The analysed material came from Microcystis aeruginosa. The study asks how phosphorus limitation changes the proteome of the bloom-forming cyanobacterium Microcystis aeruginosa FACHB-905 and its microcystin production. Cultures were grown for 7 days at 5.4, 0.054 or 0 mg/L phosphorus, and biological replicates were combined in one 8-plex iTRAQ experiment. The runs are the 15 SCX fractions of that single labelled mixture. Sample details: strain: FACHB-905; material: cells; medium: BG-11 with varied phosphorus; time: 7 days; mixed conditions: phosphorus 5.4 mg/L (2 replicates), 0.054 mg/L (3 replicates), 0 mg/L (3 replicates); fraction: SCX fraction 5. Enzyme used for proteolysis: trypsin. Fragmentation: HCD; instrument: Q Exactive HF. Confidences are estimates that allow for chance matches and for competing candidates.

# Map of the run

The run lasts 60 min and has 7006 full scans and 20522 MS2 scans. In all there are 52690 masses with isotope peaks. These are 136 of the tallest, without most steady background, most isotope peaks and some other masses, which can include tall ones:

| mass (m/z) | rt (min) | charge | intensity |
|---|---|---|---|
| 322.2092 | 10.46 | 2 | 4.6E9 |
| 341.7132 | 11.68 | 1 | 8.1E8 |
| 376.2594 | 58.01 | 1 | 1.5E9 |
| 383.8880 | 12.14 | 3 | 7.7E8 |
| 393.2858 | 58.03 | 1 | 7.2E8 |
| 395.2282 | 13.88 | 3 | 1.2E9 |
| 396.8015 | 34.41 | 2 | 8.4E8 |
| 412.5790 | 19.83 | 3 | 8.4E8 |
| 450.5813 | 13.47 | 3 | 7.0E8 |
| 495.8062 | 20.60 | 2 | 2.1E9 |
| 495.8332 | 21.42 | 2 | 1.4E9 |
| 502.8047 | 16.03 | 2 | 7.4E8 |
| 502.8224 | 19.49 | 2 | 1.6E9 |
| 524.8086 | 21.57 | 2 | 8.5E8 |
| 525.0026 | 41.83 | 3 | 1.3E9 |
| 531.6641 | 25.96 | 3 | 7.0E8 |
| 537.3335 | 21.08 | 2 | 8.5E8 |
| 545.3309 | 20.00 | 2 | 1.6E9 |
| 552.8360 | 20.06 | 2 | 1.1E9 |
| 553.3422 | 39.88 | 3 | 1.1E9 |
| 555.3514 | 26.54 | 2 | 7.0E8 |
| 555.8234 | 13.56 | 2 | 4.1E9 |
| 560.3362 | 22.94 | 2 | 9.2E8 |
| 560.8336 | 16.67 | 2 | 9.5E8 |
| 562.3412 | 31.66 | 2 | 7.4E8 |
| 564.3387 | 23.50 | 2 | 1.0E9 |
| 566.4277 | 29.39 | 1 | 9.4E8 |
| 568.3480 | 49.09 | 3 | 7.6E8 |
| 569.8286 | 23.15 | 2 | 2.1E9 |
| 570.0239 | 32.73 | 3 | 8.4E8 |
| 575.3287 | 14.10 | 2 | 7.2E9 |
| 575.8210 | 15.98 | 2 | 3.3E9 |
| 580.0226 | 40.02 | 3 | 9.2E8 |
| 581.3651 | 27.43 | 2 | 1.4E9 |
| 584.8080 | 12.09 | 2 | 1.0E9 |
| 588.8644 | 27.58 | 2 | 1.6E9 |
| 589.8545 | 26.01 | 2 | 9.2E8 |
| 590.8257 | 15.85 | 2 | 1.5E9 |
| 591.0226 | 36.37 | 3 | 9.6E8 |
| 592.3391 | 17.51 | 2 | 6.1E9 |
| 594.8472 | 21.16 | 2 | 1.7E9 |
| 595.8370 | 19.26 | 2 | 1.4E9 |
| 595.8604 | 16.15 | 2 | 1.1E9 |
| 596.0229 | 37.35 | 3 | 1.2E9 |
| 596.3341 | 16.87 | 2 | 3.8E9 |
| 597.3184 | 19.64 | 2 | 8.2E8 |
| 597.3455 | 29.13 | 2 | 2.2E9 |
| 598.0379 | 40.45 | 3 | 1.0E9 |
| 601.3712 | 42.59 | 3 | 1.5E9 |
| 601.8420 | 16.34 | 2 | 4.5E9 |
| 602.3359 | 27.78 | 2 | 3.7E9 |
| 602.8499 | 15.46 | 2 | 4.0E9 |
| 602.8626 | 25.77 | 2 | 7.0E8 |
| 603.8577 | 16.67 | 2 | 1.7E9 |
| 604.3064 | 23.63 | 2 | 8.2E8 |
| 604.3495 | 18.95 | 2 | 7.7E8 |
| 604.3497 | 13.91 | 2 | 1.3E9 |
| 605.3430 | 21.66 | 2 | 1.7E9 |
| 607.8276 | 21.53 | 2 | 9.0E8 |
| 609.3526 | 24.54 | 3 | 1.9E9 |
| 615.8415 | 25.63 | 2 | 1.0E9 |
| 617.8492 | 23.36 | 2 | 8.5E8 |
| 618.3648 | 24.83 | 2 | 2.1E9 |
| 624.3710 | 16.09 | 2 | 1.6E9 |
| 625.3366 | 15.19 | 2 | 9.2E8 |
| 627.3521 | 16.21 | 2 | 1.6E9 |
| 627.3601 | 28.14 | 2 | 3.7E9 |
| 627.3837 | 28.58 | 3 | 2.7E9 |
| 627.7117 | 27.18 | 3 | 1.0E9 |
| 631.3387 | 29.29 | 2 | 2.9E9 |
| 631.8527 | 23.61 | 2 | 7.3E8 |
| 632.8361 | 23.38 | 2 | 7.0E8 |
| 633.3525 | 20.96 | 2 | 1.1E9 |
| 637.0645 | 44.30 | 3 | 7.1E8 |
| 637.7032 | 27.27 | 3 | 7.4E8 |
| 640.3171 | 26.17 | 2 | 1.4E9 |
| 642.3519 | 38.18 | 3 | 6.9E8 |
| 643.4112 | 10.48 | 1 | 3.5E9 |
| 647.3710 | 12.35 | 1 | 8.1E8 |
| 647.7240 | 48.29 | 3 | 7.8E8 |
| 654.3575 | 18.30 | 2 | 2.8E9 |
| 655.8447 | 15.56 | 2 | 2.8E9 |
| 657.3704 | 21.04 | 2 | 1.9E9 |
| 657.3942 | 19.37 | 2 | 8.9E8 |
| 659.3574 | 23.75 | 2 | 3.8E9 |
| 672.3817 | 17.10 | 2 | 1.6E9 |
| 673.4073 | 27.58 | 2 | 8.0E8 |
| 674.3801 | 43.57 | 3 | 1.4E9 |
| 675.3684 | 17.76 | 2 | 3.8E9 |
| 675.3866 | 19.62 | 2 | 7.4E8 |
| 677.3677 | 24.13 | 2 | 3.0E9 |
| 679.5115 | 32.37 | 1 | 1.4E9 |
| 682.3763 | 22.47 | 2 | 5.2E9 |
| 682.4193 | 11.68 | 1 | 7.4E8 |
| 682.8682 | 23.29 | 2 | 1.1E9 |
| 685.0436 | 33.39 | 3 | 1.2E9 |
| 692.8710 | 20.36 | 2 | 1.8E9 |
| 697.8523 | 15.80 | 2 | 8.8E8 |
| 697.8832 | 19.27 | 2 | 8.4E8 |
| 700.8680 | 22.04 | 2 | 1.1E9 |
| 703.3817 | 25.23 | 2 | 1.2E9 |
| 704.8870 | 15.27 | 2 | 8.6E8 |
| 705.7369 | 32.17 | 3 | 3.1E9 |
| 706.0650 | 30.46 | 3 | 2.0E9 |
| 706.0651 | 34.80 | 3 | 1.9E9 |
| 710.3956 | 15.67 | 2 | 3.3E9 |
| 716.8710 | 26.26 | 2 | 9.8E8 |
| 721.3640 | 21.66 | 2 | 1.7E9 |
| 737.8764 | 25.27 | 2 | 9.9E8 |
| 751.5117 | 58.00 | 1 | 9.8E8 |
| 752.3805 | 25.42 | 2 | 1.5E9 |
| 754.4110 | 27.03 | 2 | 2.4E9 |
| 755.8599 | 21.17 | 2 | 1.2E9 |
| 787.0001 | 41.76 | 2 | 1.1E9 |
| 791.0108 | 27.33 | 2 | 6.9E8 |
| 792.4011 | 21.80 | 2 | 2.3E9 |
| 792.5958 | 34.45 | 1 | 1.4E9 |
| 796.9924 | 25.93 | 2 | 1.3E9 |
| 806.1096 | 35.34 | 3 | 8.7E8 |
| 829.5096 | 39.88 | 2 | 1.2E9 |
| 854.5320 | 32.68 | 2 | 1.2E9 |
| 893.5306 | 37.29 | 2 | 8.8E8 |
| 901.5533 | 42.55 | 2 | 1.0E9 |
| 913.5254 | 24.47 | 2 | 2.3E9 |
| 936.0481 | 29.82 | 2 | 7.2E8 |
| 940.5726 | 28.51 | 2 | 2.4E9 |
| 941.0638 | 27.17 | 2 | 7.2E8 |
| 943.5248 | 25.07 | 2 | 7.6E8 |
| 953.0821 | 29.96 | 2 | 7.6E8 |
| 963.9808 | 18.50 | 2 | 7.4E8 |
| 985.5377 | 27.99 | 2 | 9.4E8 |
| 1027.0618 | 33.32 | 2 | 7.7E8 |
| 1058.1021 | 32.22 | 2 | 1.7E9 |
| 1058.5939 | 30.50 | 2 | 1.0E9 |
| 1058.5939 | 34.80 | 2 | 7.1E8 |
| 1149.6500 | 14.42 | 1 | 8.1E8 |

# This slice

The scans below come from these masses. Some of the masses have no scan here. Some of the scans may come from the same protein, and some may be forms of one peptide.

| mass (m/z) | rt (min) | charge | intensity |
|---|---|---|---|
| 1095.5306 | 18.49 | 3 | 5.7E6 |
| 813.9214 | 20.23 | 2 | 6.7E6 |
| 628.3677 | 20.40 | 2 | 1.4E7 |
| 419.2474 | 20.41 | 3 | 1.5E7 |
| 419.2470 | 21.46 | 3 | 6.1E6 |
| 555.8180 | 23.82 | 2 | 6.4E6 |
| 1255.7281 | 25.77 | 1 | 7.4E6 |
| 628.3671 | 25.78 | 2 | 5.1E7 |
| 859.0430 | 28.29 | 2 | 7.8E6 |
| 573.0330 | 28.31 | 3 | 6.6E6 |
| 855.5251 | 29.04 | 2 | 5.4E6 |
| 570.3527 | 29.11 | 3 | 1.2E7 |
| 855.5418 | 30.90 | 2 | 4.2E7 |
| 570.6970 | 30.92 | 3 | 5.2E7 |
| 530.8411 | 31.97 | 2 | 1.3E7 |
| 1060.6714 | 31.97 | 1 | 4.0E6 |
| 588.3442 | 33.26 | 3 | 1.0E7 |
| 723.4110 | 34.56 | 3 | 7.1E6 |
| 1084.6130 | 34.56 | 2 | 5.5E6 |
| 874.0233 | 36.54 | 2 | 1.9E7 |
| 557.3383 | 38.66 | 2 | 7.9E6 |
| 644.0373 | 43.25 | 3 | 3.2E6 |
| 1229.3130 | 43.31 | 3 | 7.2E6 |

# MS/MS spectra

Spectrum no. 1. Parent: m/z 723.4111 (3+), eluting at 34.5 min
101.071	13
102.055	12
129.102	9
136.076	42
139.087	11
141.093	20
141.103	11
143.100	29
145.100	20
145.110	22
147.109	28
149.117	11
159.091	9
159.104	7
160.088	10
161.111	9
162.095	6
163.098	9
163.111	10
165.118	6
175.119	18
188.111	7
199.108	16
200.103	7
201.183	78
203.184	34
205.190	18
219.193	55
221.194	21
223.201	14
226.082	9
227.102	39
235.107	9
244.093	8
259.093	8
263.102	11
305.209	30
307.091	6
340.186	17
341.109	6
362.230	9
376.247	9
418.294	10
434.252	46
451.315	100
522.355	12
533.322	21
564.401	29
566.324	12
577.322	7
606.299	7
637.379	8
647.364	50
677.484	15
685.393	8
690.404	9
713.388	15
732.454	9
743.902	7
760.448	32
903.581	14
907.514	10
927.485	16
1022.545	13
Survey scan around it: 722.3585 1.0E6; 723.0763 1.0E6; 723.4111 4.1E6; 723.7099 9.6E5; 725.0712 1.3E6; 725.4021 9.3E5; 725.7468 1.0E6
Leading candidate: (itraq8)-EVNLFDQNPELIK(itraq8) as its M+1 isotope - 95%
Protein: ATP-dependent zinc metalloprotease FtsH (ftsH, B0JU71)
Annotation: 451.315 is y1, 647.364 is b3, 434.252 is b1, 760.448 is b4, 564.401 is y2, 533.322 is b2, 340.186 is PEL internal, 677.484 is y3, 903.581 is y5, 1022.545 is b6, 101.071 is Q immonium, 102.055 is E immonium, 907.514 is b5, 732.454 is a4

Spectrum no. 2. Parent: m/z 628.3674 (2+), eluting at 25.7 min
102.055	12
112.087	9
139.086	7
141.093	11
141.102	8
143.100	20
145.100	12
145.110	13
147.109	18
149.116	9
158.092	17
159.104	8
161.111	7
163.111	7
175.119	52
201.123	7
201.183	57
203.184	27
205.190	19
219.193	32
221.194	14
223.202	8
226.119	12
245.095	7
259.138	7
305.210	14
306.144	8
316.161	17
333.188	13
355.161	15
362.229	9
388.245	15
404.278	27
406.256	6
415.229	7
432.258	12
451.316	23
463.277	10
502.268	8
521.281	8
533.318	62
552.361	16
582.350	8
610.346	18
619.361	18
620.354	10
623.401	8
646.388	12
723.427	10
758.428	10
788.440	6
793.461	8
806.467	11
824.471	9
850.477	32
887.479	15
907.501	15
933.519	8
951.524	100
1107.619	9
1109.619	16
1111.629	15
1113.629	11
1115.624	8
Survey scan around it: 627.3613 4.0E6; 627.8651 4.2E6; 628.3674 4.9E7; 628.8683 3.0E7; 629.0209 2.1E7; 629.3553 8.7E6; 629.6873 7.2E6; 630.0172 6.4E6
Leading candidate: (itraq8)-TGFLTVGTR - 99%
Protein: Extracellular solute-binding protein (MAE_36300, B0JNM2)
Annotation: 175.119 is y1, 850.477 is y8, 619.361 is precursor-H2O++, 610.346 is b3, 316.161 is y3-NH3, 158.092 is y1-NH3, 305.210 is intact tag, 333.188 is y3, 432.258 is y4, 646.388 is y6, 806.467 is b5-H2O, 463.277 is b2, 723.427 is b4, 824.471 is b5, 112.087 is R-NH3 immonium, 793.461 is y7, 582.350 is a3, 259.138 is y2-NH3, 415.229 is y4-NH3, 406.256 is b1

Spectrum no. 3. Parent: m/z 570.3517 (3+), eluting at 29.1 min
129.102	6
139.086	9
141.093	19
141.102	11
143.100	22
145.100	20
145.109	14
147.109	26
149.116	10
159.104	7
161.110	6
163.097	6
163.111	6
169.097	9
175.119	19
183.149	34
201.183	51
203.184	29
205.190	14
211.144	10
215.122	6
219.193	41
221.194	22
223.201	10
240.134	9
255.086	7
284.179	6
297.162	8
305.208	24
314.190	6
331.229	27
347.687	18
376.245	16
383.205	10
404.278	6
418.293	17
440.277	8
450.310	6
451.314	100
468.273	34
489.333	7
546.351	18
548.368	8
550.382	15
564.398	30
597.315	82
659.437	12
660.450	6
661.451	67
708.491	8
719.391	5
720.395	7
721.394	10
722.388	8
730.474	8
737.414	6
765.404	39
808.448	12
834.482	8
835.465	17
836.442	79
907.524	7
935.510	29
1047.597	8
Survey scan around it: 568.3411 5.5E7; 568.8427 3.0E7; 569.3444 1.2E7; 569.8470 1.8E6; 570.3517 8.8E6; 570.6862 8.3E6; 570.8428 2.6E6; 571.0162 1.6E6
Leading candidate: (itraq8)-YEPAAVIPLK(itraq8) - 99%
Protein: DUF3134 domain-containing protein (MAE_00960, B0JFF6)
Annotation: 451.314 is y1, 597.315 is b2, 836.442 is b5, 661.451 is y3, 765.404 is b4, 183.149 is IP-CO internal, 468.273 is b1, 564.398 is y2, 935.510 is b6, 331.229 is y3++, 305.208 is intact tag, 808.448 is a5, 141.102 is PA-CO internal, 211.144 is IP internal, 240.134 is PAA internal, 169.097 is PA internal, 440.277 is a1, 737.414 is a4

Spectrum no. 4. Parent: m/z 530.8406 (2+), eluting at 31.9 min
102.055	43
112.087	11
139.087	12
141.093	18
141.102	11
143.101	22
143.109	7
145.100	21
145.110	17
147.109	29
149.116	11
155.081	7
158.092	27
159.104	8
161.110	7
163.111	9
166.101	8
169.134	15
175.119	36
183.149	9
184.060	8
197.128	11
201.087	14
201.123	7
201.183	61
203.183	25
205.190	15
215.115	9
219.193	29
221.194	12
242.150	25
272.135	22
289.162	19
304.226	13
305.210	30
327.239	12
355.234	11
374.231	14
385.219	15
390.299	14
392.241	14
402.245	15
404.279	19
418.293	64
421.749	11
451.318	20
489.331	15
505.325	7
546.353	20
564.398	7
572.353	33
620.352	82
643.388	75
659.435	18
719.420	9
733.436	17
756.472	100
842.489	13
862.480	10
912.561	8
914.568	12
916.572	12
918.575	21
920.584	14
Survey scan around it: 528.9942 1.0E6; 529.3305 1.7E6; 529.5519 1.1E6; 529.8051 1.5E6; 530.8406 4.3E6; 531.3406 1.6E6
Leading candidate: (itraq8)-IAGLLGGR - 99%
Protein: ATP-dependent zinc metalloprotease FtsH (ftsH, B0JU71)
Annotation: 643.388 is y7, 418.293 is b1, 175.119 is y1, 572.353 is y6, 305.210 is intact tag, 158.092 is y1-NH3, 242.150 is AGL internal, 272.135 is y3-NH3, 546.353 is b3, 289.162 is y3, 659.435 is b4, 385.219 is y4-NH3, 402.245 is y4, 489.331 is b2, 390.299 is a1, 112.087 is R-NH3 immonium, 355.234 is AGLL internal, 215.115 is y2-NH3

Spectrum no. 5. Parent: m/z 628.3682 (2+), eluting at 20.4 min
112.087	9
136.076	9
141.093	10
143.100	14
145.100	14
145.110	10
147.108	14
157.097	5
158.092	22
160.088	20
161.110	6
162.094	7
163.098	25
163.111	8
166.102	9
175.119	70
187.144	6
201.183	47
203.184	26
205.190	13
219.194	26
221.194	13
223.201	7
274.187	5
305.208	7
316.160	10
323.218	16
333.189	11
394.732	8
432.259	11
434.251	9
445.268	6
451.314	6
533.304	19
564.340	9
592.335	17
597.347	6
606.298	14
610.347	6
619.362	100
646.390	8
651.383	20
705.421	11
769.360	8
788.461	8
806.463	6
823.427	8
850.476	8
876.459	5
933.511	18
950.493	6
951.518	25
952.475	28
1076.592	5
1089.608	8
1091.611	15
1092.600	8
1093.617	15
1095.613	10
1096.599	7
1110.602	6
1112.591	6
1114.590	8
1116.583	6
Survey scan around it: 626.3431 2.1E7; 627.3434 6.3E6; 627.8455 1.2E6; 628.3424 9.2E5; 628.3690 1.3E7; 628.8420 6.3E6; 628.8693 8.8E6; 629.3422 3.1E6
The same precursor as scan 2, but 5 min earlier. Recurring here: that scan's b3, y1, y3, y4, y6 and y8.
Leading candidate: (itraq8)-TGFLTVGTR - 99%
Protein: Extracellular solute-binding protein (MAE_36300, B0JNM2)
Annotation: 619.362 is precursor-H2O++, 175.119 is y1, 158.092 is y1-NH3, 533.304 is y5, 592.335 is b3-H2O, 333.189 is y3, 705.421 is b4-H2O, 432.259 is y4, 316.160 is y3-NH3, 112.087 is R-NH3 immonium, 646.390 is y6, 850.476 is y8, 445.268 is b2-H2O, 610.347 is b3, 806.463 is b5-H2O

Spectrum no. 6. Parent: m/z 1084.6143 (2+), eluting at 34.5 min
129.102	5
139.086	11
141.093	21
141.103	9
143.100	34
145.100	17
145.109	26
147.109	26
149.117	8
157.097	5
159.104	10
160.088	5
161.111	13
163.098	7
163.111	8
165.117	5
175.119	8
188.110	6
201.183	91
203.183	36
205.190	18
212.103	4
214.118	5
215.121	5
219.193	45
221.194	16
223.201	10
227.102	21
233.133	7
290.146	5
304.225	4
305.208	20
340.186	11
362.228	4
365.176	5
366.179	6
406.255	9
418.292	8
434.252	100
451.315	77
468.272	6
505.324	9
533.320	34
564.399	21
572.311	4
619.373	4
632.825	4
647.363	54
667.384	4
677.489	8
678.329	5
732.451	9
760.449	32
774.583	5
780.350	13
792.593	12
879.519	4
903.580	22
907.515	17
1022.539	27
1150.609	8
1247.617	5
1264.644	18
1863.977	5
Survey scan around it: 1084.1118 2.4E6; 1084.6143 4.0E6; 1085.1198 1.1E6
Leading candidate: (itraq8)-EVNLFDQNPELIK(itraq8) as its M+1 isotope - 99%
Protein: ATP-dependent zinc metalloprotease FtsH (ftsH, B0JU71)
Annotation: 434.252 is b1, 451.315 is y1, 647.363 is b3, 533.320 is b2, 760.449 is b4, 1022.539 is b6, 903.580 is y5, 227.102 is PE internal, 564.399 is y2, 1264.644 is b8, 907.515 is b5, 340.186 is PEL internal, 406.255 is a1, 732.451 is a4, 505.324 is a2, 677.489 is y3, 1150.609 is b7, 1247.617 is b8-NH3, 214.118 is VN internal, 212.103 is NP internal, 619.373 is a3, 879.519 is a5

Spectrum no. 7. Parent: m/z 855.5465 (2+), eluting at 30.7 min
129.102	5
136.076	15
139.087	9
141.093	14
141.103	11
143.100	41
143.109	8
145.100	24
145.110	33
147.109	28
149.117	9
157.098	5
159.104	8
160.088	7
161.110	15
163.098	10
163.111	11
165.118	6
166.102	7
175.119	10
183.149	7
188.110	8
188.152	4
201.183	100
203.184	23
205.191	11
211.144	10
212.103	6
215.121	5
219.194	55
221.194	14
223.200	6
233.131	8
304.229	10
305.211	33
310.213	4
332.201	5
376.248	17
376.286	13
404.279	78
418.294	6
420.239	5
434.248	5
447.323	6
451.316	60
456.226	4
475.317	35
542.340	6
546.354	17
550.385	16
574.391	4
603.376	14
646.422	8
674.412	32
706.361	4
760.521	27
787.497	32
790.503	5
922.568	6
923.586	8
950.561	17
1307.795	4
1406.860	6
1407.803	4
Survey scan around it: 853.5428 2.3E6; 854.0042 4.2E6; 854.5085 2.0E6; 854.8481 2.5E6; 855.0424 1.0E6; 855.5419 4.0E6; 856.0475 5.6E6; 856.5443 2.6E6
Leading candidate: (itraq8)-VAAGALYPIVK(itraq8) - 99%
Protein: Cytochrome b6-f complex iron-sulfur subunit (petC, B0JXB7)
Annotation: 404.279 is b1, 451.316 is y1, 475.317 is b2, 305.211 is intact tag, 674.412 is b5, 787.497 is b6, 760.521 is y4, 950.561 is b7, 546.354 is b3, 550.385 is y2, 136.076 is Y immonium, 603.376 is b4, 376.286 is a1, 646.422 is a5, 923.586 is y5, 922.568 is a7, 447.323 is a2, 310.213 is PIV internal

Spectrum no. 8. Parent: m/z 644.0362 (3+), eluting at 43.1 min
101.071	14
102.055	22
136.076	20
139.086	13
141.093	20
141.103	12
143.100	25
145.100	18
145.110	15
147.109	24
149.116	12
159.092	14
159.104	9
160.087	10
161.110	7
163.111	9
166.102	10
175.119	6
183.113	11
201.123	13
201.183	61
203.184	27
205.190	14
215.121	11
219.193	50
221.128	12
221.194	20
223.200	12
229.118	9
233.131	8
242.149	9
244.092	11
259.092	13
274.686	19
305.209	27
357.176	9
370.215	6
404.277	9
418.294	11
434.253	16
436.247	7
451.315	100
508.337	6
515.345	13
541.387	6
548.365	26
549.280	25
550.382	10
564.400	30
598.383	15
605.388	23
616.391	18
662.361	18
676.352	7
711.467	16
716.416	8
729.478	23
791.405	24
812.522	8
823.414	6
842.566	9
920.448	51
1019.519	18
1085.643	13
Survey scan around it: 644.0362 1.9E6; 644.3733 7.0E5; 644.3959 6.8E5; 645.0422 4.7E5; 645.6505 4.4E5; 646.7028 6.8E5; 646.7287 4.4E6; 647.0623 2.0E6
Leading candidate: (itraq8)-EDLEEVVTFLK(itraq8) - 99%
Protein: ATP-dependent zinc metalloprotease FtsH (ftsH, B0JU71)
Annotation: 451.315 is y1, 920.448 is b5, 564.400 is y2, 305.209 is intact tag, 549.280 is b2, 791.405 is b4, 102.055 is E immonium, 1019.519 is b6, 662.361 is b3, 434.253 is b1, 711.467 is y3, 812.522 is y4

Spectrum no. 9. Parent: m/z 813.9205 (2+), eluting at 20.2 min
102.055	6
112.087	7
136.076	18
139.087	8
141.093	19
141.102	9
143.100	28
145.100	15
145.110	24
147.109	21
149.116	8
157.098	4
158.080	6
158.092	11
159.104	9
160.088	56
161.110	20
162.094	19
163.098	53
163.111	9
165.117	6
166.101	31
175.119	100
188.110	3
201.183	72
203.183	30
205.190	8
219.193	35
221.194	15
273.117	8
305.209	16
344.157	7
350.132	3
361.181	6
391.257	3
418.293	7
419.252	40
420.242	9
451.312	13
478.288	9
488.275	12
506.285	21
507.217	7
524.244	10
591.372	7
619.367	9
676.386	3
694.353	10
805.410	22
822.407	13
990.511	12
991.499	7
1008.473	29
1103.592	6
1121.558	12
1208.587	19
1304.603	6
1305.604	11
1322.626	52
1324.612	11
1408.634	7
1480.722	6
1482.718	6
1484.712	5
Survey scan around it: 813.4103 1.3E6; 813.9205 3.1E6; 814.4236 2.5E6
Leading candidate: (itraq8)-NSIGEQGIYADR - 99%
Protein: Peptidase S8/S53 domain-containing protein (MAE_17200, B0JW62)
Annotation: 175.119 is y1, 419.252 is b1, 1008.473 is y9, 805.410 is precursor-NH3++, 506.285 is b2, 1208.587 is y11, 136.076 is Y immonium, 305.209 is intact tag, 822.407 is y7, 990.511 is b7, 1121.558 is y10, 488.275 is b2-H2O, 158.092 is y1-NH3, 524.244 is y4, 694.353 is y6, 619.367 is b3, 478.288 is a2, 273.117 is y2-NH3, 344.157 is y3-NH3, 507.217 is y4-NH3, 112.087 is R-NH3 immonium, 591.372 is a3, 1103.592 is b8, 361.181 is y3, 102.055 is E immonium, 676.386 is b4, 391.257 is a1, 350.132 is YAD internal

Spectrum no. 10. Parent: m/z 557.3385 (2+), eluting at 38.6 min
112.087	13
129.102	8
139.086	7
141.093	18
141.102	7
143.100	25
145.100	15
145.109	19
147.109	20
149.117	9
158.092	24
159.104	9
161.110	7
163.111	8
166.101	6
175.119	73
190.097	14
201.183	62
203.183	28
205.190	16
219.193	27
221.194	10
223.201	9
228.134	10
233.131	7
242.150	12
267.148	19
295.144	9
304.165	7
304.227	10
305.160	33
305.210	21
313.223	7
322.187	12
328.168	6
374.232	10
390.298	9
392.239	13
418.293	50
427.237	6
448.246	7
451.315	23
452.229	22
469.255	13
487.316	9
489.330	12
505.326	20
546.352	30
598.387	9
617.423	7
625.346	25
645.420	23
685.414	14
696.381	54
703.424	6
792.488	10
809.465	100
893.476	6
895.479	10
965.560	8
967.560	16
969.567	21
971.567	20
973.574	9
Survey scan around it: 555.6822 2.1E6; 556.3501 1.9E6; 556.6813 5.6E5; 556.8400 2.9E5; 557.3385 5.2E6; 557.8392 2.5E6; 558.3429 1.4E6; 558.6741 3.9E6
Leading candidate: (itraq8)-LAGVFFR - 99%
Protein: Peptidase S8/S53 domain-containing protein (MAE_17200, B0JW62)
Annotation: 175.119 is y1, 696.381 is y6, 418.293 is b1, 305.160 is y2-NH3, 546.352 is b3, 625.346 is y5, 158.092 is y1-NH3, 645.420 is b4, 452.229 is y3-NH3, 305.210 is intact tag, 469.255 is y3, 112.087 is R-NH3 immonium, 489.330 is b2, 322.187 is y2, 228.134 is AGV internal, 792.488 is b5, 390.298 is a1, 617.423 is a4, 304.165 is GVF internal

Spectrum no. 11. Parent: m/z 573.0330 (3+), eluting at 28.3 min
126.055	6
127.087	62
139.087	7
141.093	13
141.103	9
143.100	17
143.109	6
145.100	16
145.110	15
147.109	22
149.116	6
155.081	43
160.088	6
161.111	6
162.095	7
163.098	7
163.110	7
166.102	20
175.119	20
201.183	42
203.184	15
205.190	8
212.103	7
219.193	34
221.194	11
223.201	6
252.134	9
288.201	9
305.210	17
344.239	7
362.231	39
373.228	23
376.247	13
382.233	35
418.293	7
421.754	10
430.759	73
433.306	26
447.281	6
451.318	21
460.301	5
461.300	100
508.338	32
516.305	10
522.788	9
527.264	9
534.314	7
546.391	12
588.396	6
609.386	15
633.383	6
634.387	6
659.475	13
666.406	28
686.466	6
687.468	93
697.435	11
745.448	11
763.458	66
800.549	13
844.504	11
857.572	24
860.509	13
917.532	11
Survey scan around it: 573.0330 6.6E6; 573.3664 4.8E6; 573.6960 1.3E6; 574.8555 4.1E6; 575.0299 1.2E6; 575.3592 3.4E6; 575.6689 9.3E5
Leading candidate: (itraq8)-GVLLIGPPGTGK(itraq8) - 99%
Protein: ATP-dependent zinc metalloprotease FtsH (ftsH, B0JU71)
Annotation: 461.300 is b2, 687.468 is b4, 430.759 is y6++, 763.458 is y5, 127.087 is GP-CO internal, 155.081 is GP internal, 362.231 is b1, 382.233 is y5++, 508.338 is y2, 666.406 is y4, 433.306 is a2, 857.572 is b6, 373.228 is y5-H2O++, 451.318 is y1, 305.210 is intact tag, 609.386 is y3, 860.509 is y6, 659.475 is a4, 800.549 is b5, 546.391 is a3, 917.532 is y7, 745.448 is y5-H2O, 421.754 is y6-H2O++, 252.134 is GPP internal

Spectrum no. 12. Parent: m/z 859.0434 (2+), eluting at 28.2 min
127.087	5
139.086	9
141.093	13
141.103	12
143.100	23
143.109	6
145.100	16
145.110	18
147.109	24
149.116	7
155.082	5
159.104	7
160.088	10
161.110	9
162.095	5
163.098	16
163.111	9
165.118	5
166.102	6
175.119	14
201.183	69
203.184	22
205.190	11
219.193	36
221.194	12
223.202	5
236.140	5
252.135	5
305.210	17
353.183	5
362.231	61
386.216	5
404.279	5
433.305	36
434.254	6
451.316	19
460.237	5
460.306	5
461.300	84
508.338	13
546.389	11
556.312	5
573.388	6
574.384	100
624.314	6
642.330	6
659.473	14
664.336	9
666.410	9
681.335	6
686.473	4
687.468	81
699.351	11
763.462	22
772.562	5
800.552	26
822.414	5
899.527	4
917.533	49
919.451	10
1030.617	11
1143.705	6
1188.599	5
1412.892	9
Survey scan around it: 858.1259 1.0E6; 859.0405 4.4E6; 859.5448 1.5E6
Same neutral mass as scan 11, in a different charge state and at about the same time. Shared peaks include that scan's b2, b4, b5, y1, y2, y4, y5 and y7.
Leading candidate: (itraq8)-GVLLIGPPGTGK(itraq8) - 99%
Protein: ATP-dependent zinc metalloprotease FtsH (ftsH, B0JU71)
Annotation: 574.384 is b3, 461.300 is b2, 687.468 is b4, 362.231 is b1, 917.533 is y7, 433.305 is a2, 800.552 is b5, 763.462 is y5, 451.316 is y1, 305.210 is intact tag, 659.473 is a4, 508.338 is y2, 546.389 is a3, 1030.617 is y8, 666.410 is y4, 1143.705 is y9, 127.087 is GP-CO internal, 155.082 is GP internal, 252.135 is GPP internal, 772.562 is a5, 353.183 is PPGT internal, 899.527 is y7-H2O

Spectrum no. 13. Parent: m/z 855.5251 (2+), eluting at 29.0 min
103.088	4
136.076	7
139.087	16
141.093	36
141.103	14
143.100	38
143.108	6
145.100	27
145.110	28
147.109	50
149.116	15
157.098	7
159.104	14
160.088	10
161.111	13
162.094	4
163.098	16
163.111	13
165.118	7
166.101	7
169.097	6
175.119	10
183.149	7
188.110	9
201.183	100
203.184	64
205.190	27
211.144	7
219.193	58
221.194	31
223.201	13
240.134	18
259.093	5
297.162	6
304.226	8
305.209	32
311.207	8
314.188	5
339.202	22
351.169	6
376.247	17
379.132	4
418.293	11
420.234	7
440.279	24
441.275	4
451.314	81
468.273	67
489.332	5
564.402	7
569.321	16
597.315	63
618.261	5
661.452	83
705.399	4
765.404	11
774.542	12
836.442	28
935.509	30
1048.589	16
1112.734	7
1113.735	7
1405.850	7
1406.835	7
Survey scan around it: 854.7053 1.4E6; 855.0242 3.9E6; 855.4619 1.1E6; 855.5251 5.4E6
Leading candidate: (itraq8)-YEPAAVIPLK(itraq8) as its M+1 isotope - 99%
Protein: DUF3134 domain-containing protein (MAE_00960, B0JFF6)
Annotation: 661.452 is y3, 451.314 is y1, 468.273 is b1, 597.315 is b2, 305.209 is intact tag, 935.509 is b6, 836.442 is b5, 440.279 is a1, 339.202 is PAAV internal, 240.134 is PAA internal, 569.321 is a2, 1048.589 is b7, 774.542 is y4, 765.404 is b4, 564.402 is y2, 136.076 is Y immonium, 1113.735 is y8 isotope, 1112.734 is y8

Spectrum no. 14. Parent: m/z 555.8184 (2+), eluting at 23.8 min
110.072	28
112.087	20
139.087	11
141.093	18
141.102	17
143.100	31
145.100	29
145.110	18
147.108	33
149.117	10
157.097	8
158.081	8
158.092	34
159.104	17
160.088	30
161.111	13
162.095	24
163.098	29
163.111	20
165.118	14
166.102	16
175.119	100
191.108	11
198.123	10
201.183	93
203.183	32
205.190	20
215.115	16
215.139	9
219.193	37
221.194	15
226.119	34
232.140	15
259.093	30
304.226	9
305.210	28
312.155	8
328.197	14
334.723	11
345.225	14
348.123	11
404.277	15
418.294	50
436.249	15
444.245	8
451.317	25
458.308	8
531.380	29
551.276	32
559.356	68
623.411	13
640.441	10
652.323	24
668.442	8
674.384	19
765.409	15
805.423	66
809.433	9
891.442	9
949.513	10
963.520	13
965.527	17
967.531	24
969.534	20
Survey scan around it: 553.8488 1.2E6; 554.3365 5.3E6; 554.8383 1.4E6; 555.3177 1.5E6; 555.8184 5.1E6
Leading candidate: (itraq8)-MDTIIGR as its M+1 isotope - 99%
Protein: Inosine-5'-monophosphate dehydrogenase (MAE_54850, B0JGP1)
Annotation: 175.119 is y1, 559.356 is y5, 158.092 is y1-NH3, 551.276 is b2, 305.210 is intact tag, 652.323 is b3, 112.087 is R-NH3 immonium, 674.384 is y6, 215.115 is y2-NH3, 232.140 is y2, 765.409 is b4, 436.249 is b1, 345.225 is y3, 328.197 is y3-NH3, 458.308 is y4

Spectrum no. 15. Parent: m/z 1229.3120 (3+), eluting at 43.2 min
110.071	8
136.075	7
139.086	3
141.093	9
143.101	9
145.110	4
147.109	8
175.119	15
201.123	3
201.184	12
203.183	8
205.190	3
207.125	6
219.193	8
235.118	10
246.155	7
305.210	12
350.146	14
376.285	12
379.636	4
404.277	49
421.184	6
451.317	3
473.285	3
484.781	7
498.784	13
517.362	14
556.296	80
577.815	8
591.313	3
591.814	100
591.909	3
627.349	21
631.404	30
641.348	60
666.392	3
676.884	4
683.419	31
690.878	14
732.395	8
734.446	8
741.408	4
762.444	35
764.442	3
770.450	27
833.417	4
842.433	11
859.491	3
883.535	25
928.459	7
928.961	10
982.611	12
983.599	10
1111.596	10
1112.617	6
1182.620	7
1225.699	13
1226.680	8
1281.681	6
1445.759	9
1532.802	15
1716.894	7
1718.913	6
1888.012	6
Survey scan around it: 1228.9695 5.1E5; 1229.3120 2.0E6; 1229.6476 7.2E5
Leading candidate: no reliable match

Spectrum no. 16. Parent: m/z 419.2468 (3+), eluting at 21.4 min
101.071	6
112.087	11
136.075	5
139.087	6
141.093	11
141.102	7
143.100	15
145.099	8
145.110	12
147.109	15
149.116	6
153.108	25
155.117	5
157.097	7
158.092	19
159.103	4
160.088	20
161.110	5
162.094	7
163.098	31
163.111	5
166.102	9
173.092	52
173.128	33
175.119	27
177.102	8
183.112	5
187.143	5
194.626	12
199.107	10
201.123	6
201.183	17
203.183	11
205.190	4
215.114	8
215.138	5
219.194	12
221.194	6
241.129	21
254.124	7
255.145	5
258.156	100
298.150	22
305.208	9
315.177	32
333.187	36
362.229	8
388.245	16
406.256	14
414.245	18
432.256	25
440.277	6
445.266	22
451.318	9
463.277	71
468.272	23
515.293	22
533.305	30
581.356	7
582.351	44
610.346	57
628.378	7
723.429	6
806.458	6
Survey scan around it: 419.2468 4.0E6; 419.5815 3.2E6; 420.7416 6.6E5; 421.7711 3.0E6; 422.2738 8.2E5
The same neutral mass as scan 2, at another charge, but 4 min earlier. The peaks in common include that scan's b1, b2, b3, b4, y1, y3 and y4.
Leading candidate: (itraq8)-TGFLTVGTR - 99%
Protein: Extracellular solute-binding protein (MAE_36300, B0JNM2)
Annotation: 258.156 is y2-H2O, 463.277 is b2, 610.346 is b3, 582.351 is a3, 333.187 is y3, 173.128 is TV-CO internal, 315.177 is y3-H2O, 533.305 is y5, 175.119 is y1, 432.256 is y4, 515.293 is y5-H2O, 445.266 is b2-H2O, 158.092 is y1-NH3, 414.245 is y4-H2O, 406.256 is b1, 112.087 is R-NH3 immonium, 157.097 is VG internal, 628.378 is y6-H2O, 723.429 is b4, 201.123 is TV internal, 806.458 is b5-H2O, 187.143 is LT-CO internal, 183.112 is TV-H2O internal, 215.138 is LT internal

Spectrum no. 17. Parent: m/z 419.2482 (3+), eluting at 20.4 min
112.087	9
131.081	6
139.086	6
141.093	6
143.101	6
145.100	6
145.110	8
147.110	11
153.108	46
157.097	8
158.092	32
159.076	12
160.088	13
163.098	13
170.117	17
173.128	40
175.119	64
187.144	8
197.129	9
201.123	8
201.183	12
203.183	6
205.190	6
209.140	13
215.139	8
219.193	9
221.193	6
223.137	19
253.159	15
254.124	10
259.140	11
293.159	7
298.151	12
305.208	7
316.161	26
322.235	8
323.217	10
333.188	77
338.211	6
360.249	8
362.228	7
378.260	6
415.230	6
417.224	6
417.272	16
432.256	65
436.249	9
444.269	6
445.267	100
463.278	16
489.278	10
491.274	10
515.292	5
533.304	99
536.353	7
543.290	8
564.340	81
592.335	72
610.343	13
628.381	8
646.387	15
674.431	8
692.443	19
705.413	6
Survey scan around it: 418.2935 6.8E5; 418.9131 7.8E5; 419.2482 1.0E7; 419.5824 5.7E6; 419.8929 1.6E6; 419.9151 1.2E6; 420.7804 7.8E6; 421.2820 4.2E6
Same neutral mass as scan 5, at another charge and at about the same time. Recurring here: that scan's y1, y3, y4, y5 and y6.
Leading candidate: (itraq8)-TGFLTVGTR - 99%
Protein: Extracellular solute-binding protein (MAE_36300, B0JNM2)
Annotation: 445.267 is b2-H2O, 533.304 is y5, 333.188 is y3, 592.335 is b3-H2O, 432.256 is y4, 175.119 is y1, 173.128 is TV-CO internal, 158.092 is y1-NH3, 316.161 is y3-NH3, 463.278 is b2, 646.387 is y6, 159.076 is GT internal, 259.140 is y2-NH3, 112.087 is R-NH3 immonium, 197.129 is LT-H2O internal, 201.123 is TV internal, 628.381 is y6-H2O, 187.144 is LT-CO internal, 215.139 is LT internal, 157.097 is VG internal, 131.081 is GT-CO internal, 417.224 is y8-NH3++, 415.230 is y4-NH3, 515.292 is y5-H2O

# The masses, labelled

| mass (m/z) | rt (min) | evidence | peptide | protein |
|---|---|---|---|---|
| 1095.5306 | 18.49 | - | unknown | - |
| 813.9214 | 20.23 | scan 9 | (itraq8)-NSIGEQGIYADR | Peptidase S8/S53 domain-containing protein (B0JW62) |
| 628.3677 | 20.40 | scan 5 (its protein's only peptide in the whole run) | (itraq8)-TGFLTVGTR | Extracellular solute-binding protein (B0JNM2) (rests on one peptide) |
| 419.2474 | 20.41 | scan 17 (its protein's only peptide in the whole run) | (itraq8)-TGFLTVGTR | Extracellular solute-binding protein (B0JNM2) (rests on one peptide) |
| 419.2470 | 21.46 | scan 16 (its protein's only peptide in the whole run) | (itraq8)-TGFLTVGTR | Extracellular solute-binding protein (B0JNM2) (rests on one peptide) |
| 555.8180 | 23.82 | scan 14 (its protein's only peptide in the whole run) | (itraq8)-MDTIIGR as its M+1 isotope | Inosine-5'-monophosphate dehydrogenase (B0JGP1) (rests on one peptide) |
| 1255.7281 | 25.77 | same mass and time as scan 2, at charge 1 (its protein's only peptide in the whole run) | (itraq8)-TGFLTVGTR | Extracellular solute-binding protein (B0JNM2) (rests on one peptide) |
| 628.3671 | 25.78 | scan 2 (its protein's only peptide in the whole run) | (itraq8)-TGFLTVGTR | Extracellular solute-binding protein (B0JNM2) (rests on one peptide) |
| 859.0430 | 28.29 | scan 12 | (itraq8)-GVLLIGPPGTGK(itraq8) | ftsH |
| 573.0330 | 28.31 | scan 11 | (itraq8)-GVLLIGPPGTGK(itraq8) | ftsH |
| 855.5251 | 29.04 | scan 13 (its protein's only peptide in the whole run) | (itraq8)-YEPAAVIPLK(itraq8) as its M+1 isotope | DUF3134 domain-containing protein (B0JFF6) (rests on one peptide) |
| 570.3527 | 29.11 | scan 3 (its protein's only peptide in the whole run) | (itraq8)-YEPAAVIPLK(itraq8) | DUF3134 domain-containing protein (B0JFF6) (rests on one peptide) |
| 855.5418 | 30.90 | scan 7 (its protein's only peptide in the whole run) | (itraq8)-VAAGALYPIVK(itraq8) | petC (rests on one peptide) |
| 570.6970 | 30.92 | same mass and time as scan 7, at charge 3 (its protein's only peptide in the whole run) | (itraq8)-VAAGALYPIVK(itraq8) | petC (rests on one peptide) |
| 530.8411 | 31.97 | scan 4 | (itraq8)-IAGLLGGR | ftsH |
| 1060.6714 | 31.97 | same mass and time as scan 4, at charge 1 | (itraq8)-IAGLLGGR | ftsH |
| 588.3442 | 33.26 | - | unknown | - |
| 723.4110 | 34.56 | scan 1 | (itraq8)-EVNLFDQNPELIK(itraq8) as its M+1 isotope | ftsH |
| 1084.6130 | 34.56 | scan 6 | (itraq8)-EVNLFDQNPELIK(itraq8) as its M+1 isotope | ftsH |
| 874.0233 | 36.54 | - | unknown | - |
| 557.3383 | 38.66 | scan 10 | (itraq8)-LAGVFFR | Peptidase S8/S53 domain-containing protein (B0JW62) |
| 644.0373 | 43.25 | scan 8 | (itraq8)-EDLEEVVTFLK(itraq8) | ftsH |
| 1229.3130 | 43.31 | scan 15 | unknown | - |

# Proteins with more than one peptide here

- Scans 1, 4, 6, 8, 11 and 12: 4 peptides of ATP-dependent zinc metalloprotease FtsH (ftsH, B0JU71). These scans cover residues 93-105, 187-197, 212-223 and 490-497 of its 631 residues.
- Scans 9 and 10: 2 peptides of Peptidase S8/S53 domain-containing protein (MAE_17200, B0JW62). These scans cover residues 25-36 and 76-82 of its 526 residues.